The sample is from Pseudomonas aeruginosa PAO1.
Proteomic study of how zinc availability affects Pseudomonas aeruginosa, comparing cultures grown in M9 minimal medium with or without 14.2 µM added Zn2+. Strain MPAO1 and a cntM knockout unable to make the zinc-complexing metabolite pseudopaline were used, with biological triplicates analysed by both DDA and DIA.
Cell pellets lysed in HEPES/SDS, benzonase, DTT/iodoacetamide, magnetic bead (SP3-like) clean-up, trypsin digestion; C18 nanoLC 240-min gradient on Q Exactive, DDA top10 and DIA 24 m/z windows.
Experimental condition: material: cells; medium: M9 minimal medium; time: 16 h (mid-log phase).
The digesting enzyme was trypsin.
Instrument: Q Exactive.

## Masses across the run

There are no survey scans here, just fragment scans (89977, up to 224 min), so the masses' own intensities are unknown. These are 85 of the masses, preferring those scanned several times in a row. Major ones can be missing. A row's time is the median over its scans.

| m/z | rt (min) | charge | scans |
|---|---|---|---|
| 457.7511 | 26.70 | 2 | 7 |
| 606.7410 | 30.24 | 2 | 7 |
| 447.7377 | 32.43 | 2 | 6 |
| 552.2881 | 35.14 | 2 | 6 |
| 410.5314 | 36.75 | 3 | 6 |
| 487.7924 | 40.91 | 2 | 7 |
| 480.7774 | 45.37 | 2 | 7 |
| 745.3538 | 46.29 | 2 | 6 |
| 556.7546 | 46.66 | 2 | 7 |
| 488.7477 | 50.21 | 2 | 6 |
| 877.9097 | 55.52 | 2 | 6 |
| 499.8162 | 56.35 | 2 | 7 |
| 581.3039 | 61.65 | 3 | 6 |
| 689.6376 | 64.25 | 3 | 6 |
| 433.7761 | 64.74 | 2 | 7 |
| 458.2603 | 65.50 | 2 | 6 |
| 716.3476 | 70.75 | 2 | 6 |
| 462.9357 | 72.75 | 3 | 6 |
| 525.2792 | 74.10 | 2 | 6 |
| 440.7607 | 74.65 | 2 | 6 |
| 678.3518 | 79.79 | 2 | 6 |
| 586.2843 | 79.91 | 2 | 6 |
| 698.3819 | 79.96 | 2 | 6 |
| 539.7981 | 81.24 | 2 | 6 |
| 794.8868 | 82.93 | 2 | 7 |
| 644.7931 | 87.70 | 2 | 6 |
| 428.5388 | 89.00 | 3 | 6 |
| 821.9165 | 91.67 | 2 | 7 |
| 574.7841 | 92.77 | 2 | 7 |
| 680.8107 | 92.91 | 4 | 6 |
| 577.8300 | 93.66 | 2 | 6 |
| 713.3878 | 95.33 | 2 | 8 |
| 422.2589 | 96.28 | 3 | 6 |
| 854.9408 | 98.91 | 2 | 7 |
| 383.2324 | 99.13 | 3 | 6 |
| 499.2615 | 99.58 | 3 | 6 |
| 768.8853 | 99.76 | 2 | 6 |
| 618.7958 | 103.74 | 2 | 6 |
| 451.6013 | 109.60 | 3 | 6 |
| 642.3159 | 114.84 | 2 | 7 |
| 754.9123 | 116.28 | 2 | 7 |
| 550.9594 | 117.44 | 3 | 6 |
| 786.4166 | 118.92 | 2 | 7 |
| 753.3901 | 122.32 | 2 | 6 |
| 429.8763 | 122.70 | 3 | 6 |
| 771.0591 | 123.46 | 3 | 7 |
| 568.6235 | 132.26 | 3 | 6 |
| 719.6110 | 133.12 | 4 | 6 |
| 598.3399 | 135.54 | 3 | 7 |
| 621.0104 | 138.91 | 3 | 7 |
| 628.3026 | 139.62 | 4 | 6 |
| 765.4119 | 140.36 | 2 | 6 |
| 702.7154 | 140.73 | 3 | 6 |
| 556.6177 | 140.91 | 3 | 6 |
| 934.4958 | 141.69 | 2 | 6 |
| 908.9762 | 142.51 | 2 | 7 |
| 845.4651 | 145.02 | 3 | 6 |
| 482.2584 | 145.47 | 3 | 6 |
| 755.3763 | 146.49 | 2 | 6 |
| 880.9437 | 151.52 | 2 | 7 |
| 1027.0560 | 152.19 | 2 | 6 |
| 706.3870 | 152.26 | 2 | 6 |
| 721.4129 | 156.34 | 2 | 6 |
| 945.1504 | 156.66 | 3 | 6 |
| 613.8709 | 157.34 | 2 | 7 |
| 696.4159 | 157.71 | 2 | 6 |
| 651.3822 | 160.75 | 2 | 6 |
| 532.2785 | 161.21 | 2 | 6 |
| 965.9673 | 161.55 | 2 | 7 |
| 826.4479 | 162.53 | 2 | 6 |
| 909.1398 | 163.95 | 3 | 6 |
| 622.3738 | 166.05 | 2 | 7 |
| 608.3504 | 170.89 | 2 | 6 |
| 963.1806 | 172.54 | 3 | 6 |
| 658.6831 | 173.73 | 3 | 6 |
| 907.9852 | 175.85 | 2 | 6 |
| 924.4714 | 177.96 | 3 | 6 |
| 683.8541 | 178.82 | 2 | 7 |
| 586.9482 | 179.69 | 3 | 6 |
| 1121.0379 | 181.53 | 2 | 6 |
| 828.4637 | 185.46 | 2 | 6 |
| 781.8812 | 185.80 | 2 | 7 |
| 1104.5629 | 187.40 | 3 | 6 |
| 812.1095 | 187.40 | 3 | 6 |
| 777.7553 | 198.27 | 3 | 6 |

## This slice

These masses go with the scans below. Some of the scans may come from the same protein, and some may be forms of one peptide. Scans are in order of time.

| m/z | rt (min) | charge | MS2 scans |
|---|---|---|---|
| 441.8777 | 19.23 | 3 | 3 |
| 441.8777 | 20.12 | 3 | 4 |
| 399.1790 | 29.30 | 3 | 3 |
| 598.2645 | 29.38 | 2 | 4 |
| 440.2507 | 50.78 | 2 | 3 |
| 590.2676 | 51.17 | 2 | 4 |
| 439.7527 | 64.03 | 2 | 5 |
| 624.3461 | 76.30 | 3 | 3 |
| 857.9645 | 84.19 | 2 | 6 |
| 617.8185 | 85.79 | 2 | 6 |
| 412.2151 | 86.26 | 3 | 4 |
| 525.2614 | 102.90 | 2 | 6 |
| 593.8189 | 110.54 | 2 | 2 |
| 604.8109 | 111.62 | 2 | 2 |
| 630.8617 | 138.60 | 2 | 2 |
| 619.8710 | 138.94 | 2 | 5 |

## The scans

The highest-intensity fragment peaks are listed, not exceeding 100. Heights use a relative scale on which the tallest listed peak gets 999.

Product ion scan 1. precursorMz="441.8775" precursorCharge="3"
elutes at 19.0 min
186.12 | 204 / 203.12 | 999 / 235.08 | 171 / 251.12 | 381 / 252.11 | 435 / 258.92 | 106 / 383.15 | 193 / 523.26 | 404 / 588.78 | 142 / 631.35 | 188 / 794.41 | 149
Explained peaks: {"a2": 251.12, "internal-MNH": 383.15, "y9 2+": 523.26, "y10 2+": 588.78, "y7": 794.41}
Peptide: FMNHVM(+15.99)ESGKK
ID confidence: probable, 90%

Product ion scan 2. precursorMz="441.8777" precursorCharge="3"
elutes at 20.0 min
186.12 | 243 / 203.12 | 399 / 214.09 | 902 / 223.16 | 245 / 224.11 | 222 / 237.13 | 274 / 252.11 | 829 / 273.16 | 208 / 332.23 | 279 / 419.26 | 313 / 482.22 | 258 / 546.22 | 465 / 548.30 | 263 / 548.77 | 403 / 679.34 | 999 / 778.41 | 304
Explained peaks: {"internal-SGK": 273.16, "y3": 332.23, "y4": 419.26, "internal-NHVM": 482.22, "b4": 546.22, "y5": 548.30, "y6": 679.34, "y7": 778.41}
Peptide: FM(+15.99)NHVMESGKK
ID confidence: confident, 99%

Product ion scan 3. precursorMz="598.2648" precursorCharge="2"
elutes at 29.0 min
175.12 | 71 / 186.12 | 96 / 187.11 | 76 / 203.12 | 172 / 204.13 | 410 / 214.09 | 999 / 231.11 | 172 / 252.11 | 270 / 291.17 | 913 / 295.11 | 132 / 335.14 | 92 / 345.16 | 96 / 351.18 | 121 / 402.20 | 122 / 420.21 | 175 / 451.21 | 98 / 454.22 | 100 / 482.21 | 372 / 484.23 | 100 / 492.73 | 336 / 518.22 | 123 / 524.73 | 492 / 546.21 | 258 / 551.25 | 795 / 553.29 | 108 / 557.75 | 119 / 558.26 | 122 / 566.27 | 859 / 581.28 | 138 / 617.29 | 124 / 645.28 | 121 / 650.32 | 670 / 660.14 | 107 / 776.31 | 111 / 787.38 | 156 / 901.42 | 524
Compared with scan 2, this peptide measures about 128.10 Da lighter. Shared peaks include scan 2's b4. Shifted by that mass: scan 2's y3 to 204.13 (y2 here), y4 to 291.17 (y3 here), y5 to 420.21 (y4 here), y6 to 551.25 (y5 here), y7 to 650.32 (y6 here).
Explained peaks: {"y2-H2O": 186.12, "y2-NH3": 187.11, "y2": 204.13, "b2-CH4SO": 231.11, "internal-NH": 252.11, "y3": 291.17, "b2": 295.11, "b3-CH4SO": 345.16, "internal-NHV": 351.18, "y4-H2O": 402.20, "y4": 420.21, "y8 2+": 451.21, "b4-CH4SO": 482.21, "y9-CH4SO 2+": 492.73, "a4": 518.22, "y9 2+": 524.73, "b4": 546.21, "y5": 551.25, "precursor-CH4SO 2+": 566.27, "b5-CH4SO": 581.28, "a5": 617.29, "b5": 645.28, "y6": 650.32, "y7": 787.38, "y8": 901.42}
Peptide: FM(+15.99)NHVMESGK
ID confidence: confident, 99%

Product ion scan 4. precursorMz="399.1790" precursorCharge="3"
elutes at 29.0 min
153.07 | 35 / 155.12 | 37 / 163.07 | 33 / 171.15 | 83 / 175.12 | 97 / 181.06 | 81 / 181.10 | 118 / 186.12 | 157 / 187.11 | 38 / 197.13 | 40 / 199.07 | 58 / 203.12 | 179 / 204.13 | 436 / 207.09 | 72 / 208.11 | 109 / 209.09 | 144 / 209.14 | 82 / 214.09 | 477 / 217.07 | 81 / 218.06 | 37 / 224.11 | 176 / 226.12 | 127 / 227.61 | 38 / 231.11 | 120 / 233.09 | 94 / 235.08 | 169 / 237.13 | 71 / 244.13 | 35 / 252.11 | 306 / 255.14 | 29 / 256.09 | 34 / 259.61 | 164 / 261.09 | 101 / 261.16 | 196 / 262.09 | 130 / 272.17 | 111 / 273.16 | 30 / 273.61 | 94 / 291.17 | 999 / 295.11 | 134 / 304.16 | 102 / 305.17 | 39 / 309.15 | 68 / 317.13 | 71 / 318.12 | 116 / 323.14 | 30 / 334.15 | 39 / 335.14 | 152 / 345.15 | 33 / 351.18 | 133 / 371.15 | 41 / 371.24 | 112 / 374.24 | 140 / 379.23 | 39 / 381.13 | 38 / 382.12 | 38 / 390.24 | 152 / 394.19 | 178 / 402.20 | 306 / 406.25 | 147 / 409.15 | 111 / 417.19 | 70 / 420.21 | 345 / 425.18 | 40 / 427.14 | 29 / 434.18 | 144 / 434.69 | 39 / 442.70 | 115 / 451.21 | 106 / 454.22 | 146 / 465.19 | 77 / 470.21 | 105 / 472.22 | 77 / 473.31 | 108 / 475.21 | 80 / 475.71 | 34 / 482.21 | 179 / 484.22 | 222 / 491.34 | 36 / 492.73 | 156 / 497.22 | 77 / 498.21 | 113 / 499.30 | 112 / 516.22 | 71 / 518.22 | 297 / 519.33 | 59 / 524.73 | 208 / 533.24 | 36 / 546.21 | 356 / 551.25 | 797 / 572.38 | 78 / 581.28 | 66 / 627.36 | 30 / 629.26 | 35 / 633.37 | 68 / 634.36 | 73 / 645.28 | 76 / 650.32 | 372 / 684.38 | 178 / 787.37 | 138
Same neutral mass as scan 3, at another charge and at about the same time. Recurring here: that scan's y2, y3, y4, y5, y6, y7, y8 2+ and y9 2+.
Explained peaks: {"y2-H2O": 186.12, "y2-NH3": 187.11, "y2": 204.13, "b2-CH4SO": 231.11, "y3-H2O": 273.16, "b4 2+": 273.61, "y3": 291.17, "b2": 295.11, "b5 2+": 323.14, "b3-CH4SO": 345.15, "internal-NHV": 351.18, "y7 2+": 394.19, "y4-H2O": 402.20, "b3": 409.15, "y4": 420.21, "y8-NH3 2+": 442.70, "y8 2+": 451.21, "b4-CH4SO": 482.21, "y9-CH4SO 2+": 492.73, "internal-M(+15.99)NHV": 498.21, "y9-NH3 2+": 516.22, "a4": 518.22, "y9 2+": 524.73, "y5-H2O": 533.24, "b4": 546.21, "y5": 551.25, "b5-CH4SO": 581.28, "b5": 645.28, "y6": 650.32, "y7": 787.37}
Peptide: FM(+15.99)NHVMESGK
ID confidence: confident, 99%

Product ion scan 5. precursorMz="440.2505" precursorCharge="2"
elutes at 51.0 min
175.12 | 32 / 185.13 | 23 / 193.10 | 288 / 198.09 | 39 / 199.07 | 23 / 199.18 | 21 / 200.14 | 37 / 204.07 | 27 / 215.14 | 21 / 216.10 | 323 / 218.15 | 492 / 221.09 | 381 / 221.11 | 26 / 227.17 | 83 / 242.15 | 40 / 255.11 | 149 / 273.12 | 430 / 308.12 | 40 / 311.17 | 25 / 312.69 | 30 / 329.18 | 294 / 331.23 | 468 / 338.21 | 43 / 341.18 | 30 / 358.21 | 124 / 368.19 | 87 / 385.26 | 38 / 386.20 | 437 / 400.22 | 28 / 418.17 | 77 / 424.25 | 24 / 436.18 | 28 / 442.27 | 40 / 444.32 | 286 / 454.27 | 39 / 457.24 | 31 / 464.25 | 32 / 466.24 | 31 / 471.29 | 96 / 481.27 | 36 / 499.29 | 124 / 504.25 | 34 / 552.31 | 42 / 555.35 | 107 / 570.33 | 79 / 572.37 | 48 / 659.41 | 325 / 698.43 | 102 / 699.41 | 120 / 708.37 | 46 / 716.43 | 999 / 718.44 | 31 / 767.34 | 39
Explained peaks: {"internal-LA": 185.13, "a2": 193.10, "internal-SQ-H2O": 198.09, "internal-IL-CO": 199.18, "y2-H2O": 200.14, "internal-SQ": 216.10, "y2": 218.15, "b2": 221.09, "internal-IL": 227.17, "internal-QI": 242.15, "internal-GSQ-H2O": 255.11, "internal-GSQ": 273.12, "b3": 308.12, "internal-SQI-H2O": 311.17, "internal-SQI": 329.18, "y3": 331.23, "internal-GSQI": 386.20, "b4-H2O": 418.17, "b4": 436.18, "internal-SQIL": 442.27, "y4": 444.32, "y5-NH3": 555.35, "y5": 572.37, "y6": 659.41, "y7": 716.43}
Peptide: YGSQILAK
ID confidence: confident, 99%

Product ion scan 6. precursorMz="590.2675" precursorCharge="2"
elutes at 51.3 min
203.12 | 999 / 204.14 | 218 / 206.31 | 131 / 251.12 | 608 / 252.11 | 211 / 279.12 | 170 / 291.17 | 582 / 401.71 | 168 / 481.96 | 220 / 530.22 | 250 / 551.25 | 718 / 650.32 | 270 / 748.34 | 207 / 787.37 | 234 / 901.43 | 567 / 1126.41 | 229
Relative to scan 3, the neutral mass is about 15.99 Da lighter. Recurring here: scan 3's y2, y3, y5, y6, y7 and y8. Shifted by that mass: scan 3's b2 to 279.12, b4 to 530.22.
Explained peaks: {"y2": 204.14, "a2": 251.12, "internal-NH": 252.11, "b2": 279.12, "y3": 291.17, "b4": 530.22, "y5": 551.25, "y6": 650.32, "y7": 787.37, "y8": 901.43}
Peptide: FMNHVMESGK
ID confidence: confident, 99%

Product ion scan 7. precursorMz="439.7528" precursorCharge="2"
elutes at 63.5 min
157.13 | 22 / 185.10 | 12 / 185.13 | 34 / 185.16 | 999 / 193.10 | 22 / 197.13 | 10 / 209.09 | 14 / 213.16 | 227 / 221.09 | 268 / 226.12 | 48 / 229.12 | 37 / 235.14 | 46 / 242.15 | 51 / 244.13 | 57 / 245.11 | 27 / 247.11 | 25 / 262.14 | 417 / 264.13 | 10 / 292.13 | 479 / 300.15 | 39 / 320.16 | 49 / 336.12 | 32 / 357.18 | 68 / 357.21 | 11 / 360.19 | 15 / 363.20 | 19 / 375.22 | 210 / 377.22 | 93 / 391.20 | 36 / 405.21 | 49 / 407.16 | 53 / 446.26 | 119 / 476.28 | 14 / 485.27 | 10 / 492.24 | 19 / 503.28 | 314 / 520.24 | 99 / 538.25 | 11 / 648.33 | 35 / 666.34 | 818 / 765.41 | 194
Explained peaks: {"internal-AL-CO": 157.13, "internal-AL": 185.13, "a2": 185.16, "internal-YG-CO": 193.10, "b2": 213.16, "internal-YG": 221.09, "internal-LD": 229.12, "internal-GAL": 242.15, "y2-H2O": 244.13, "y2-NH3": 245.11, "y2": 262.14, "internal-YGA": 292.13, "internal-ALD": 300.15, "internal-VYG": 320.16, "internal-GALD": 357.18, "y3-H2O": 357.21, "y3": 375.22, "internal-VYGA": 391.20, "internal-YGAL": 405.21, "y4": 446.26, "y5-H2O": 485.27, "y5": 503.28, "y6-H2O": 648.33, "y6": 666.34, "y7": 765.41}
Peptide: IVYGALDK
ID confidence: confident, 99%

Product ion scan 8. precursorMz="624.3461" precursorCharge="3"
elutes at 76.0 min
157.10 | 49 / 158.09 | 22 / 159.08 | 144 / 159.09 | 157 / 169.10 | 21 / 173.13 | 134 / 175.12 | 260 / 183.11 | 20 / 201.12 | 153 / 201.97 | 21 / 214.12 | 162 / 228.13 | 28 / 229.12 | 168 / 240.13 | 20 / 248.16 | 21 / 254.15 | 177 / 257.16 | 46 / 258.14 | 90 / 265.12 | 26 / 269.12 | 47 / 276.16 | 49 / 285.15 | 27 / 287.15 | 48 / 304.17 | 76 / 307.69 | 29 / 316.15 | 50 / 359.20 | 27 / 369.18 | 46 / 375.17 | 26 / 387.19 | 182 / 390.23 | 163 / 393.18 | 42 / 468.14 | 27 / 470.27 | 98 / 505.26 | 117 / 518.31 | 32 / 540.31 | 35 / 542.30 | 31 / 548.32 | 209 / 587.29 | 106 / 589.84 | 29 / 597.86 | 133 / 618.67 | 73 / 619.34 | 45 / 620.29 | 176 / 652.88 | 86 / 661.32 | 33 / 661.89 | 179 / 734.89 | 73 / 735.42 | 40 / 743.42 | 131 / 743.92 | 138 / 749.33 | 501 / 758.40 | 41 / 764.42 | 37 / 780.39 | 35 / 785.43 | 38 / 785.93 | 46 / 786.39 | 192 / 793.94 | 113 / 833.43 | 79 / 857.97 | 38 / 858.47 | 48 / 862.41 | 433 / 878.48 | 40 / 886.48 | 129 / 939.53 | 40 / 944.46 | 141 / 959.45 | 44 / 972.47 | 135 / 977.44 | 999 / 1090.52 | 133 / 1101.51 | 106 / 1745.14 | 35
Explained peaks: {"b2": 157.10, "y1-NH3": 158.09, "y1": 175.12, "b3": 214.12, "a4": 257.16, "b4": 285.15, "internal-TYQ-H2O": 375.17, "internal-TYQ": 393.18, "y9 2+": 548.32, "y10 2+": 597.86, "precursor-NH3 3+": 618.67, "y11-H2O 2+": 652.88, "y11 2+": 661.89, "y12-NH3 2+": 734.89, "y12 2+": 743.42, "y12 2+ isotope": 743.92, "y13-NH3 2+": 785.43, "y13-NH3 2+ isotope": 785.93, "y13 2+": 793.94, "y15 2+": 857.97, "y15 2+ isotope": 858.47, "y16 2+": 886.48}
Peptide: VGGATYQVPVEVRPSRR
ID confidence: confident, 99%
Likely co-fragmented peptide: ASIDIEDDGSVK (2+), giving b2 159.08, b4 387.19, y4 390.23, y5 505.26, y6 620.29, y7 749.33, y8 862.41, y9 977.44, y10 1090.52

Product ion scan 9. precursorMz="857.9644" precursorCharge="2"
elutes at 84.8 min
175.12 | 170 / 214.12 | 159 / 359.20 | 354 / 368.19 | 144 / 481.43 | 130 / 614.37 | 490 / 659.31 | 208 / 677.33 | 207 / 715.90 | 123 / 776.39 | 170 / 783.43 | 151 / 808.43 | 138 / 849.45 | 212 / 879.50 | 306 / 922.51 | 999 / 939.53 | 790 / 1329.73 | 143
Against scan 8, the neutral mass is about 156.10 Da lighter. Shared peaks include that scan's b3 and y1. Shifted by that mass, divided by the ion's charge: scan 8's y13 2+ to 715.90 (y12 2+ here), y16 2+ to 808.43 (y15 2+ here).
Explained peaks: {"y1": 175.12, "b3": 214.12, "y3": 359.20, "b5-H2O": 368.19, "y5": 614.37, "b7-H2O": 659.31, "b7": 677.33, "y12 2+": 715.90, "b8": 776.39, "y15 2+": 808.43, "precursor-NH3 2+": 849.45, "y8-NH3": 922.51, "y8": 939.53, "y11": 1329.73}
Peptide: VGGATYQVPVEVRPSR
ID confidence: confident, 99%

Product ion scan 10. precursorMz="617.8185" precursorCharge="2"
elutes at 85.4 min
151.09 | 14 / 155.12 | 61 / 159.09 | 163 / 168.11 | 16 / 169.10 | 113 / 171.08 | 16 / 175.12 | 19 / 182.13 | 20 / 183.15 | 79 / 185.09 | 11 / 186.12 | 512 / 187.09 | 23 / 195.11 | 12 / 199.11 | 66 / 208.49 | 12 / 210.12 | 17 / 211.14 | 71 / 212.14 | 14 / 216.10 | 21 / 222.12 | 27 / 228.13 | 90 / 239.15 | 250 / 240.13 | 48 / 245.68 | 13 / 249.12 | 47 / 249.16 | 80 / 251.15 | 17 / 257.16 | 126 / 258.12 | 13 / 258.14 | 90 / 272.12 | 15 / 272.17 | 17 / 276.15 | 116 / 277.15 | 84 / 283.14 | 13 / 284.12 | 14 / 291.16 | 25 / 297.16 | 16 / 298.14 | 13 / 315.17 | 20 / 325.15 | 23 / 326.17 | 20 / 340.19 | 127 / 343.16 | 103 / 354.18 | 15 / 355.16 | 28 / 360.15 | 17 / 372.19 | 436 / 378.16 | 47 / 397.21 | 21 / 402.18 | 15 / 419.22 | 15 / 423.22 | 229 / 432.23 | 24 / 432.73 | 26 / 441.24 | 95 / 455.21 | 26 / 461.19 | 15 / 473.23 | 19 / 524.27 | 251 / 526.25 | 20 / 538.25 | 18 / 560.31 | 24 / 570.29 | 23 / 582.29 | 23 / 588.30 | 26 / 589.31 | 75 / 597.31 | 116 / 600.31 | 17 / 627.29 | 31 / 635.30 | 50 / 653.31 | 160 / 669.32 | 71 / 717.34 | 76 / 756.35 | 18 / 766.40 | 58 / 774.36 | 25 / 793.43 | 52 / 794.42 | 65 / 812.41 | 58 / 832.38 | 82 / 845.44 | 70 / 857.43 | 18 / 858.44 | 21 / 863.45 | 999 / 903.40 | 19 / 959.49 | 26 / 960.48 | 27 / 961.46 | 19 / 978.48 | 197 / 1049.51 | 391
Explained peaks: {"b2-H2O": 168.11, "b2-NH3": 169.10, "internal-PL-CO": 183.15, "b2": 186.12, "internal-PL": 211.14, "b3-H2O": 239.15, "b3-NH3": 240.13, "internal-TF": 249.12, "b3": 257.16, "y2-H2O": 258.14, "y2": 276.15, "internal-ADP": 284.12, "internal-KAD": 315.17, "internal-PLE": 340.19, "b4-H2O": 354.18, "b4-NH3": 355.16, "internal-ETF-H2O": 360.15, "b4": 372.19, "internal-ETF": 378.16, "internal-ADPL": 397.21, "y3": 423.22, "y7 2+": 432.23, "y7 2+ isotope": 432.73, "internal-PLET": 441.24, "internal-DPLE": 455.21, "y4": 524.27, "internal-PLETF": 588.30, "y10 2+": 589.31, "y5-H2O": 635.30, "y5": 653.31, "internal-PLETFE": 717.34, "y6": 766.40, "b8": 812.41, "y7-H2O": 845.44, "y7": 863.45, "b9": 959.49, "y8": 978.48, "y9": 1049.51}
Peptide: GKADPLETFEK
ID confidence: confident, 99%
Likely co-fragmented peptide: SGAWYSYQGSK (2+), giving b3 216.10, y3 291.16, b4 402.18, y4 419.22, y5 582.29, y6 669.32, y7 832.38

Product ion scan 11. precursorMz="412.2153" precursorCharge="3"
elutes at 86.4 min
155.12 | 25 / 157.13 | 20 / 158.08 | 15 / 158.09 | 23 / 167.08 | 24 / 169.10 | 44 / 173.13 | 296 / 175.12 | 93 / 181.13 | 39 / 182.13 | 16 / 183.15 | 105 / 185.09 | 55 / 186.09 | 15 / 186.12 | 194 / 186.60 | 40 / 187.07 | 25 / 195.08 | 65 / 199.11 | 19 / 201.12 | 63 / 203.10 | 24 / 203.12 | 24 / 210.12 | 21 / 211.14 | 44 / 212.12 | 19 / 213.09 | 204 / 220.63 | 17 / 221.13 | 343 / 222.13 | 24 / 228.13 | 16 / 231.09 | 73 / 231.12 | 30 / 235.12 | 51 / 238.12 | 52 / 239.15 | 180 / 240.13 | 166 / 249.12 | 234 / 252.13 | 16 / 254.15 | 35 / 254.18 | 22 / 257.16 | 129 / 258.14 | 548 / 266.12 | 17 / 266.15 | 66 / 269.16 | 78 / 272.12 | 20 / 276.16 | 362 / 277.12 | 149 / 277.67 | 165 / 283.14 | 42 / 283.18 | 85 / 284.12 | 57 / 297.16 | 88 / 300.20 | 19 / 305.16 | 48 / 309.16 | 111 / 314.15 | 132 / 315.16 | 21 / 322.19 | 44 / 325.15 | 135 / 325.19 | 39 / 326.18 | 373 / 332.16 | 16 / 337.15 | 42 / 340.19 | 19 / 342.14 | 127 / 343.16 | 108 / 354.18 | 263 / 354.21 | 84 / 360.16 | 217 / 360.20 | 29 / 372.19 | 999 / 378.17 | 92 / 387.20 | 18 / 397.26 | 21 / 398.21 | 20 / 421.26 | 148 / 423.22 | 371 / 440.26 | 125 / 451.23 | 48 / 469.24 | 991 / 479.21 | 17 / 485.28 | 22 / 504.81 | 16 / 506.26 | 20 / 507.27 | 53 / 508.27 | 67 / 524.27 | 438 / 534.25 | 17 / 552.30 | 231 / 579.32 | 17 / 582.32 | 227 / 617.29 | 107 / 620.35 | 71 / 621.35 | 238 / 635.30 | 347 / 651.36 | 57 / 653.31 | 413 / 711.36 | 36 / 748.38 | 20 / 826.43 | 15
The same neutral mass as scan 10, in a different charge state. Recurring here: that scan's b2, b3, b4, y2, y3, y4 and y5.
Explained peaks: {"b2-NH3": 169.10, "internal-PL-CO": 183.15, "internal-DP-CO": 185.09, "b2": 186.12, "b4 2+": 186.60, "internal-AD": 187.07, "internal-PL": 211.14, "internal-DP": 213.09, "internal-TF-CO": 221.13, "b5 2+": 235.12, "b3-H2O": 239.15, "b3-NH3": 240.13, "internal-TF": 249.12, "b3": 257.16, "y2-H2O": 258.14, "y2": 276.16, "internal-FE": 277.12, "internal-ADP": 284.12, "internal-PLE": 340.19, "b4-H2O": 354.18, "internal-ETF-H2O": 360.16, "b4": 372.19, "internal-ETF": 378.17, "y3": 423.22, "b5-H2O": 451.23, "b5": 469.24, "y4-H2O": 506.26, "y4": 524.27, "b6": 582.32, "y5-H2O": 635.30, "y5": 653.31, "b7": 711.36, "y6-H2O": 748.38}
Peptide: GKADPLETFEK
ID confidence: confident, 99%

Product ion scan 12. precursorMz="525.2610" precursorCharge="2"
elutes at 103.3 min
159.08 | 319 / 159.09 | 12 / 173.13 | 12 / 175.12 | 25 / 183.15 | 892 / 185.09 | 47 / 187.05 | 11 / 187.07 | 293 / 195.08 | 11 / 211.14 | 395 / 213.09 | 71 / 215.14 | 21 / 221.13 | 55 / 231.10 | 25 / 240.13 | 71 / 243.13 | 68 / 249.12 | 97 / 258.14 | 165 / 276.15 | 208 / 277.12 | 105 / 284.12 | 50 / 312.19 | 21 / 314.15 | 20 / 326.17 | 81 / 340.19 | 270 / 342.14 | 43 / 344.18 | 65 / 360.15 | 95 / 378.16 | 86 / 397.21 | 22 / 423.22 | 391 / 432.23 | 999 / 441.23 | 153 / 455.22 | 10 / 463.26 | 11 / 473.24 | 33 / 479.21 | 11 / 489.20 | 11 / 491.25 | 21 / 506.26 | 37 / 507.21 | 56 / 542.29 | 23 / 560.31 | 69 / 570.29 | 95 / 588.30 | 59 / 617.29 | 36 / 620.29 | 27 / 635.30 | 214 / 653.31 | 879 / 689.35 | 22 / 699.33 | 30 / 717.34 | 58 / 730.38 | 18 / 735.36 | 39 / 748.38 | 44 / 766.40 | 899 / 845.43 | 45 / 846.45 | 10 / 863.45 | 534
Compared with scan 10, the neutral mass is about 185.12 Da lighter. The peaks in common include scan 10's y2, y3, y5, y6, y7 and y7 2+. Moved by the same mass: that scan's b4 to 187.07 (b2 here).
Explained peaks: {"a2": 159.08, "internal-PL-CO": 183.15, "internal-DP-CO": 185.09, "b2": 187.07, "internal-PL": 211.14, "internal-DP": 213.09, "internal-LE-CO": 215.14, "internal-TF-CO": 221.13, "internal-ET": 231.10, "internal-LE": 243.13, "internal-TF": 249.12, "y2-H2O": 258.14, "y2": 276.15, "internal-FE": 277.12, "b3": 284.12, "internal-DPL": 326.17, "internal-PLE": 340.19, "internal-LET": 344.18, "internal-ETF-H2O": 360.15, "internal-ETF": 378.16, "b4": 397.21, "y3": 423.22, "y7 2+": 432.23, "internal-PLET": 441.23, "internal-DPLE": 455.22, "internal-LETF": 491.25, "y4-H2O": 506.26, "internal-ETFE": 507.21, "internal-PLETF": 588.30, "y5-H2O": 635.30, "y5": 653.31, "internal-PLETFE": 717.34, "y6-H2O": 748.38, "y6": 766.40, "y7-H2O": 845.43, "y7": 863.45}
Peptide: ADPLETFEK
ID confidence: confident, 99%

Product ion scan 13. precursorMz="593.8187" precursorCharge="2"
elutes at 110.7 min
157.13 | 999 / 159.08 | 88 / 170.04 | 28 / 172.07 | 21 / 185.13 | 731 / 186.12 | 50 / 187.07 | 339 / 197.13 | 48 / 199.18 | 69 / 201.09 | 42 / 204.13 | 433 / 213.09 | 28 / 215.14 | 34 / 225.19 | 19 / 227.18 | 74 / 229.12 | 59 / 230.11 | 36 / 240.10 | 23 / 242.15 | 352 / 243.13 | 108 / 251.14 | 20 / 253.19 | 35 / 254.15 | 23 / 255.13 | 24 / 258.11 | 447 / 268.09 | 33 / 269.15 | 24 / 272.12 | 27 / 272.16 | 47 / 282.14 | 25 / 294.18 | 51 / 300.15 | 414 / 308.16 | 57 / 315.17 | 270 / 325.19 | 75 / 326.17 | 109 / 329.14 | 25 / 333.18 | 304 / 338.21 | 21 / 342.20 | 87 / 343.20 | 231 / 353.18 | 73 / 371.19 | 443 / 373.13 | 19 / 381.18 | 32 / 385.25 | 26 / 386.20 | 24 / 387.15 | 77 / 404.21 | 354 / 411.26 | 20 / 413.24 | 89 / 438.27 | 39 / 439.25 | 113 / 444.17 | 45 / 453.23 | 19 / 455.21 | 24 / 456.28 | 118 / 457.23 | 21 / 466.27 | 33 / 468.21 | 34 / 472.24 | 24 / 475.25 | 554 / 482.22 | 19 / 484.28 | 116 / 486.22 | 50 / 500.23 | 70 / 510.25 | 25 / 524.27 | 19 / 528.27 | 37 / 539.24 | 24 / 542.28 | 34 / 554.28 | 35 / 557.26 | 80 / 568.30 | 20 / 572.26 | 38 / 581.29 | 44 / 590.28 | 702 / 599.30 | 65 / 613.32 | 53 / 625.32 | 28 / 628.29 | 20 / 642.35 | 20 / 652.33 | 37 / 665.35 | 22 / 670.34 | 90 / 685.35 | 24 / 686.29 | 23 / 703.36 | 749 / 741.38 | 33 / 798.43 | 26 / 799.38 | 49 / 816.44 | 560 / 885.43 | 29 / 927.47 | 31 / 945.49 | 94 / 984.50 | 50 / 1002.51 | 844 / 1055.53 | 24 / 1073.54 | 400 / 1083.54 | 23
Explained peaks: {"a2": 157.13, "internal-GE-CO": 159.08, "b2": 185.13, "y2-H2O": 186.12, "internal-GE": 187.07, "internal-LL-CO": 199.18, "internal-AE": 201.09, "y2": 204.13, "internal-EL-CO": 215.14, "internal-LL": 227.18, "internal-LD": 229.12, "internal-AGE-H2O": 240.10, "b3": 242.15, "internal-EL": 243.13, "internal-AGE": 258.11, "internal-AAE": 272.12, "internal-GEL-H2O": 282.14, "internal-GEL": 300.15, "y3-H2O": 315.17, "internal-AAEG": 329.14, "y3": 333.18, "internal-LLD": 342.20, "a4": 343.20, "b4-H2O": 353.18, "b4": 371.19, "y4-H2O": 386.20, "internal-DAAE": 387.15, "y4": 404.21, "internal-GELL": 413.24, "a5": 456.28, "b5-H2O": 466.27, "y5": 475.25, "b5": 484.28, "y11-H2O 2+": 528.27, "y6-H2O": 572.26, "y6": 590.28, "y7-H2O": 685.35, "y7": 703.36, "y8-H2O": 798.43, "y8": 816.44, "y9-H2O": 927.47, "y9": 945.49, "y10-H2O": 984.50, "y10": 1002.51, "y11-H2O": 1055.53, "y11": 1073.54}
Peptide: LAGELLDAAEGK
ID confidence: confident, 99%

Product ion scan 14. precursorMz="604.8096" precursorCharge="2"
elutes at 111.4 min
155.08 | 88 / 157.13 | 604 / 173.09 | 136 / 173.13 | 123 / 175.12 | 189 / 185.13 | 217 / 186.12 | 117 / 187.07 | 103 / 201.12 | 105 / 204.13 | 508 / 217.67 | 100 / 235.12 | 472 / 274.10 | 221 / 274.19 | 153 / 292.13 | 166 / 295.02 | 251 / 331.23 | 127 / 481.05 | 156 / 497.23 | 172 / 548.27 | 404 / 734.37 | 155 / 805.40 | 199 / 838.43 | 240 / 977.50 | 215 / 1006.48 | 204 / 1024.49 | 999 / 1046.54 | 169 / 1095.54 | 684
Relative to scan 13, the neutral mass is about 21.98 Da heavier. The peaks in common include that scan's b2 and y2. Moved by the same mass: that scan's y8 to 838.43, y10 to 1024.49, y11 to 1095.54.
Explained peaks: {"a2": 157.13, "b2": 185.13, "y2-H2O": 186.12, "internal-GE": 187.07, "y2": 204.13, "y11 2+": 548.27, "b7": 734.37, "b8": 805.40, "y8": 838.43, "y10-H2O": 1006.48, "y10": 1024.49, "y11": 1095.54}
Peptide: LAGELLDAAEGK with a sodium ion in place of a proton (+21.982 Da) (unlocalised)
ID confidence: probable, 90%

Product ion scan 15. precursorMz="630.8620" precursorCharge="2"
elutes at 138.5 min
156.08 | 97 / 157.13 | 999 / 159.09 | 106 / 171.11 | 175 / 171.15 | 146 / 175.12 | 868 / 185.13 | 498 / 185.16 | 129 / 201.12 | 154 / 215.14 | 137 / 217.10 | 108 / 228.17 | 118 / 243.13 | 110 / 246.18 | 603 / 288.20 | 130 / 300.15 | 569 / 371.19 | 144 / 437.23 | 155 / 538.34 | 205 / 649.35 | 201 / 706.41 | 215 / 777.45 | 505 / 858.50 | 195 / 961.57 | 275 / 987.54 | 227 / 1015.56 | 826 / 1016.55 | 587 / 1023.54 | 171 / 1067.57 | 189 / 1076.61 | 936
Explained peaks: {"a2": 157.13, "b2": 185.13, "y2-H2O": 228.17, "y2": 246.18, "b3": 300.15, "b4": 371.19, "y6": 706.41, "y7": 777.45, "y9": 961.57, "a10": 987.54, "b10": 1015.56, "y10": 1076.61}
Peptide: ALDAIAPLVEVK and a sodium ion in place of a proton (+21.982 Da), position not fixed by the fragments
ID confidence: probable, 90%

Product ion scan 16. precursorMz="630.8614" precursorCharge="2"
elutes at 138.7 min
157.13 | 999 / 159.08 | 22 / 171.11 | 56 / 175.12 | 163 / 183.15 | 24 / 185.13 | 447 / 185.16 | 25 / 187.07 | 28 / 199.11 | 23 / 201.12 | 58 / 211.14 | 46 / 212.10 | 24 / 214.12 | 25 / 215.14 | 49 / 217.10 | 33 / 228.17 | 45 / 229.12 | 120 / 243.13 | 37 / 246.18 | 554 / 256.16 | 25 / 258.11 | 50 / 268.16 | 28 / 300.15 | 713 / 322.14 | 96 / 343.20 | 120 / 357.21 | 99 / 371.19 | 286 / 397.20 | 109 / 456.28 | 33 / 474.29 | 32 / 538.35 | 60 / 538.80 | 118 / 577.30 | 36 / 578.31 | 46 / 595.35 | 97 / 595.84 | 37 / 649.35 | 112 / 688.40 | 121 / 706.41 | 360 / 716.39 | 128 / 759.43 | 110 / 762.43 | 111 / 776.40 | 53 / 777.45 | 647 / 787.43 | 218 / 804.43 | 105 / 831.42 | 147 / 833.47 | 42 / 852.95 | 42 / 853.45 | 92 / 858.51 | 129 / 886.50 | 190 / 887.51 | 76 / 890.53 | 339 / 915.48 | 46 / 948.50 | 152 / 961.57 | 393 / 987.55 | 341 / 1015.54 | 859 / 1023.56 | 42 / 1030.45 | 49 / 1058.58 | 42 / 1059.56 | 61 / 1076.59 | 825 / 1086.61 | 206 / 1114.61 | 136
Same neutral mass and time as scan 15, whose b3, b4, b10, y2, y6, y7, y9 and y10 are here too. So this is probably the same peptide, although on its own this scan gives no match.
Explained peaks: none made
Peptide: no peptide assigned

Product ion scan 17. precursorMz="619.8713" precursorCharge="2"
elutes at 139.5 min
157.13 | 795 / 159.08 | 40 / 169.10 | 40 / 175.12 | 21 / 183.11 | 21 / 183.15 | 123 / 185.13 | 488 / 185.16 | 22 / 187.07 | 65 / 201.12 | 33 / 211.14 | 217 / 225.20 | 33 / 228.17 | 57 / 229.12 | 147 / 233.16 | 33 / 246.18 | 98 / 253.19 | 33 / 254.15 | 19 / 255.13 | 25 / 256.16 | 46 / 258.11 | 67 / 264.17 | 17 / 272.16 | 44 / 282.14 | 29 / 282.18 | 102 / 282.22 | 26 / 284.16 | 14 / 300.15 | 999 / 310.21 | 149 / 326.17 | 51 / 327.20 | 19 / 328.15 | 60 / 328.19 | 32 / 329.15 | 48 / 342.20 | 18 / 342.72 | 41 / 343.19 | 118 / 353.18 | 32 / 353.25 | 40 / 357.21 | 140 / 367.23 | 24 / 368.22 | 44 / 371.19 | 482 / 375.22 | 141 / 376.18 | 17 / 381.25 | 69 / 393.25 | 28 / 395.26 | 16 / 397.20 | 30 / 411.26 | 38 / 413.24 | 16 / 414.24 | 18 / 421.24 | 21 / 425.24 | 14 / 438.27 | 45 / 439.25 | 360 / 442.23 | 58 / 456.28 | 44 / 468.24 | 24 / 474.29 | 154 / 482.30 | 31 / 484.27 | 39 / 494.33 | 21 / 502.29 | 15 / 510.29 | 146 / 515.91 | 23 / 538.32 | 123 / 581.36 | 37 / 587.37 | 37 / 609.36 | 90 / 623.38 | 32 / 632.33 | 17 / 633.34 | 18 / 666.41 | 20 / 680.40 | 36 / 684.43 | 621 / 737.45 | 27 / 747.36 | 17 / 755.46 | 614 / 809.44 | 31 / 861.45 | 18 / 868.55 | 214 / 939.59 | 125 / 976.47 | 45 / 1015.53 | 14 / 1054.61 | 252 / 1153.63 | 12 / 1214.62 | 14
Compared with scan 15, the neutral mass is about 21.98 Da lighter. Recurring here: scan 15's b2, b3, b4 and y2. Shifted by that mass: scan 15's y6 to 684.43, y7 to 755.46, y9 to 939.59, y10 to 1054.61.
Explained peaks: {"a2": 157.13, "internal-DA-CO": 159.08, "internal-AP": 169.10, "internal-PL-CO": 183.15, "b2": 185.13, "internal-DA": 187.07, "internal-LD-CO": 201.12, "internal-PL": 211.14, "y2-H2O": 228.17, "internal-LD": 229.12, "y2": 246.18, "internal-AIA": 256.16, "a3": 272.16, "b3-H2O": 282.14, "internal-IAP": 282.18, "b3": 300.15, "internal-PLV": 310.21, "internal-VEV": 328.19, "internal-LVE": 342.20, "y6 2+": 342.72, "a4": 343.19, "b4-H2O": 353.18, "y3-H2O": 357.21, "b4": 371.19, "y3": 375.22, "internal-APLV": 381.25, "internal-IAPL": 395.26, "internal-LDAI": 413.24, "internal-PLVE": 439.25, "y4-H2O": 456.28, "y4": 474.29, "b5": 484.27, "internal-PLVEV": 538.32, "y5": 587.37, "y6-H2O": 666.41, "y6": 684.43, "y7-H2O": 737.45, "y7": 755.46, "y8": 868.55, "y9": 939.59, "y10": 1054.61}
Peptide: ALDAIAPLVEVK
ID confidence: confident, 99%

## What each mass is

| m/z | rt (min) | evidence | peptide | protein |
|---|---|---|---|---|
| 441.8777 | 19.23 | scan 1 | FMNHVM(+15.99)ESGKK | rpsG |
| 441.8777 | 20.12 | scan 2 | FM(+15.99)NHVMESGKK | rpsG |
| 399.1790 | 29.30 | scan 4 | FM(+15.99)NHVMESGK | rpsG |
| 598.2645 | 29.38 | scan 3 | FM(+15.99)NHVMESGK | rpsG |
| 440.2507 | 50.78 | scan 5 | YGSQILAK | rpsG |
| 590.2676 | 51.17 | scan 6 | FMNHVMESGK | rpsG |
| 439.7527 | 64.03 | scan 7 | IVYGALDK | rpsG |
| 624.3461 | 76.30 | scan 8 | VGGATYQVPVEVRPSRR | rpsG |
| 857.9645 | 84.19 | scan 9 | VGGATYQVPVEVRPSR | rpsG |
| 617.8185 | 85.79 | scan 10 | GKADPLETFEK | rpsG |
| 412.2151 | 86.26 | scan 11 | GKADPLETFEK | rpsG |
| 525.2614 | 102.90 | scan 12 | ADPLETFEK | rpsG |
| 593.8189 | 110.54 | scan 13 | LAGELLDAAEGK | rpsG |
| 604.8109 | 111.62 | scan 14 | LAGELLDAAEGK and a sodium ion in place of a proton (+21.982 Da), position not fixed by the fragments | rpsG |
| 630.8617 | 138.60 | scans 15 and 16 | ALDAIAPLVEVK with a sodium ion in place of a proton (+21.982 Da); the site is not settled | rpsG |
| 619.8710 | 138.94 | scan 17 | ALDAIAPLVEVK | rpsG |

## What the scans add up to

- Scans 1, 2, 3, 4, 5, 6, 7, 8, 9, 10, 11, 12, 13, 14, 15 and 17: 10 peptides of Small ribosomal subunit protein uS7 (rpsG, Q9HWD1). These scans cover residues 18-36, 42-49, 54-76, 80-96 and 120-131 of its 156 residues.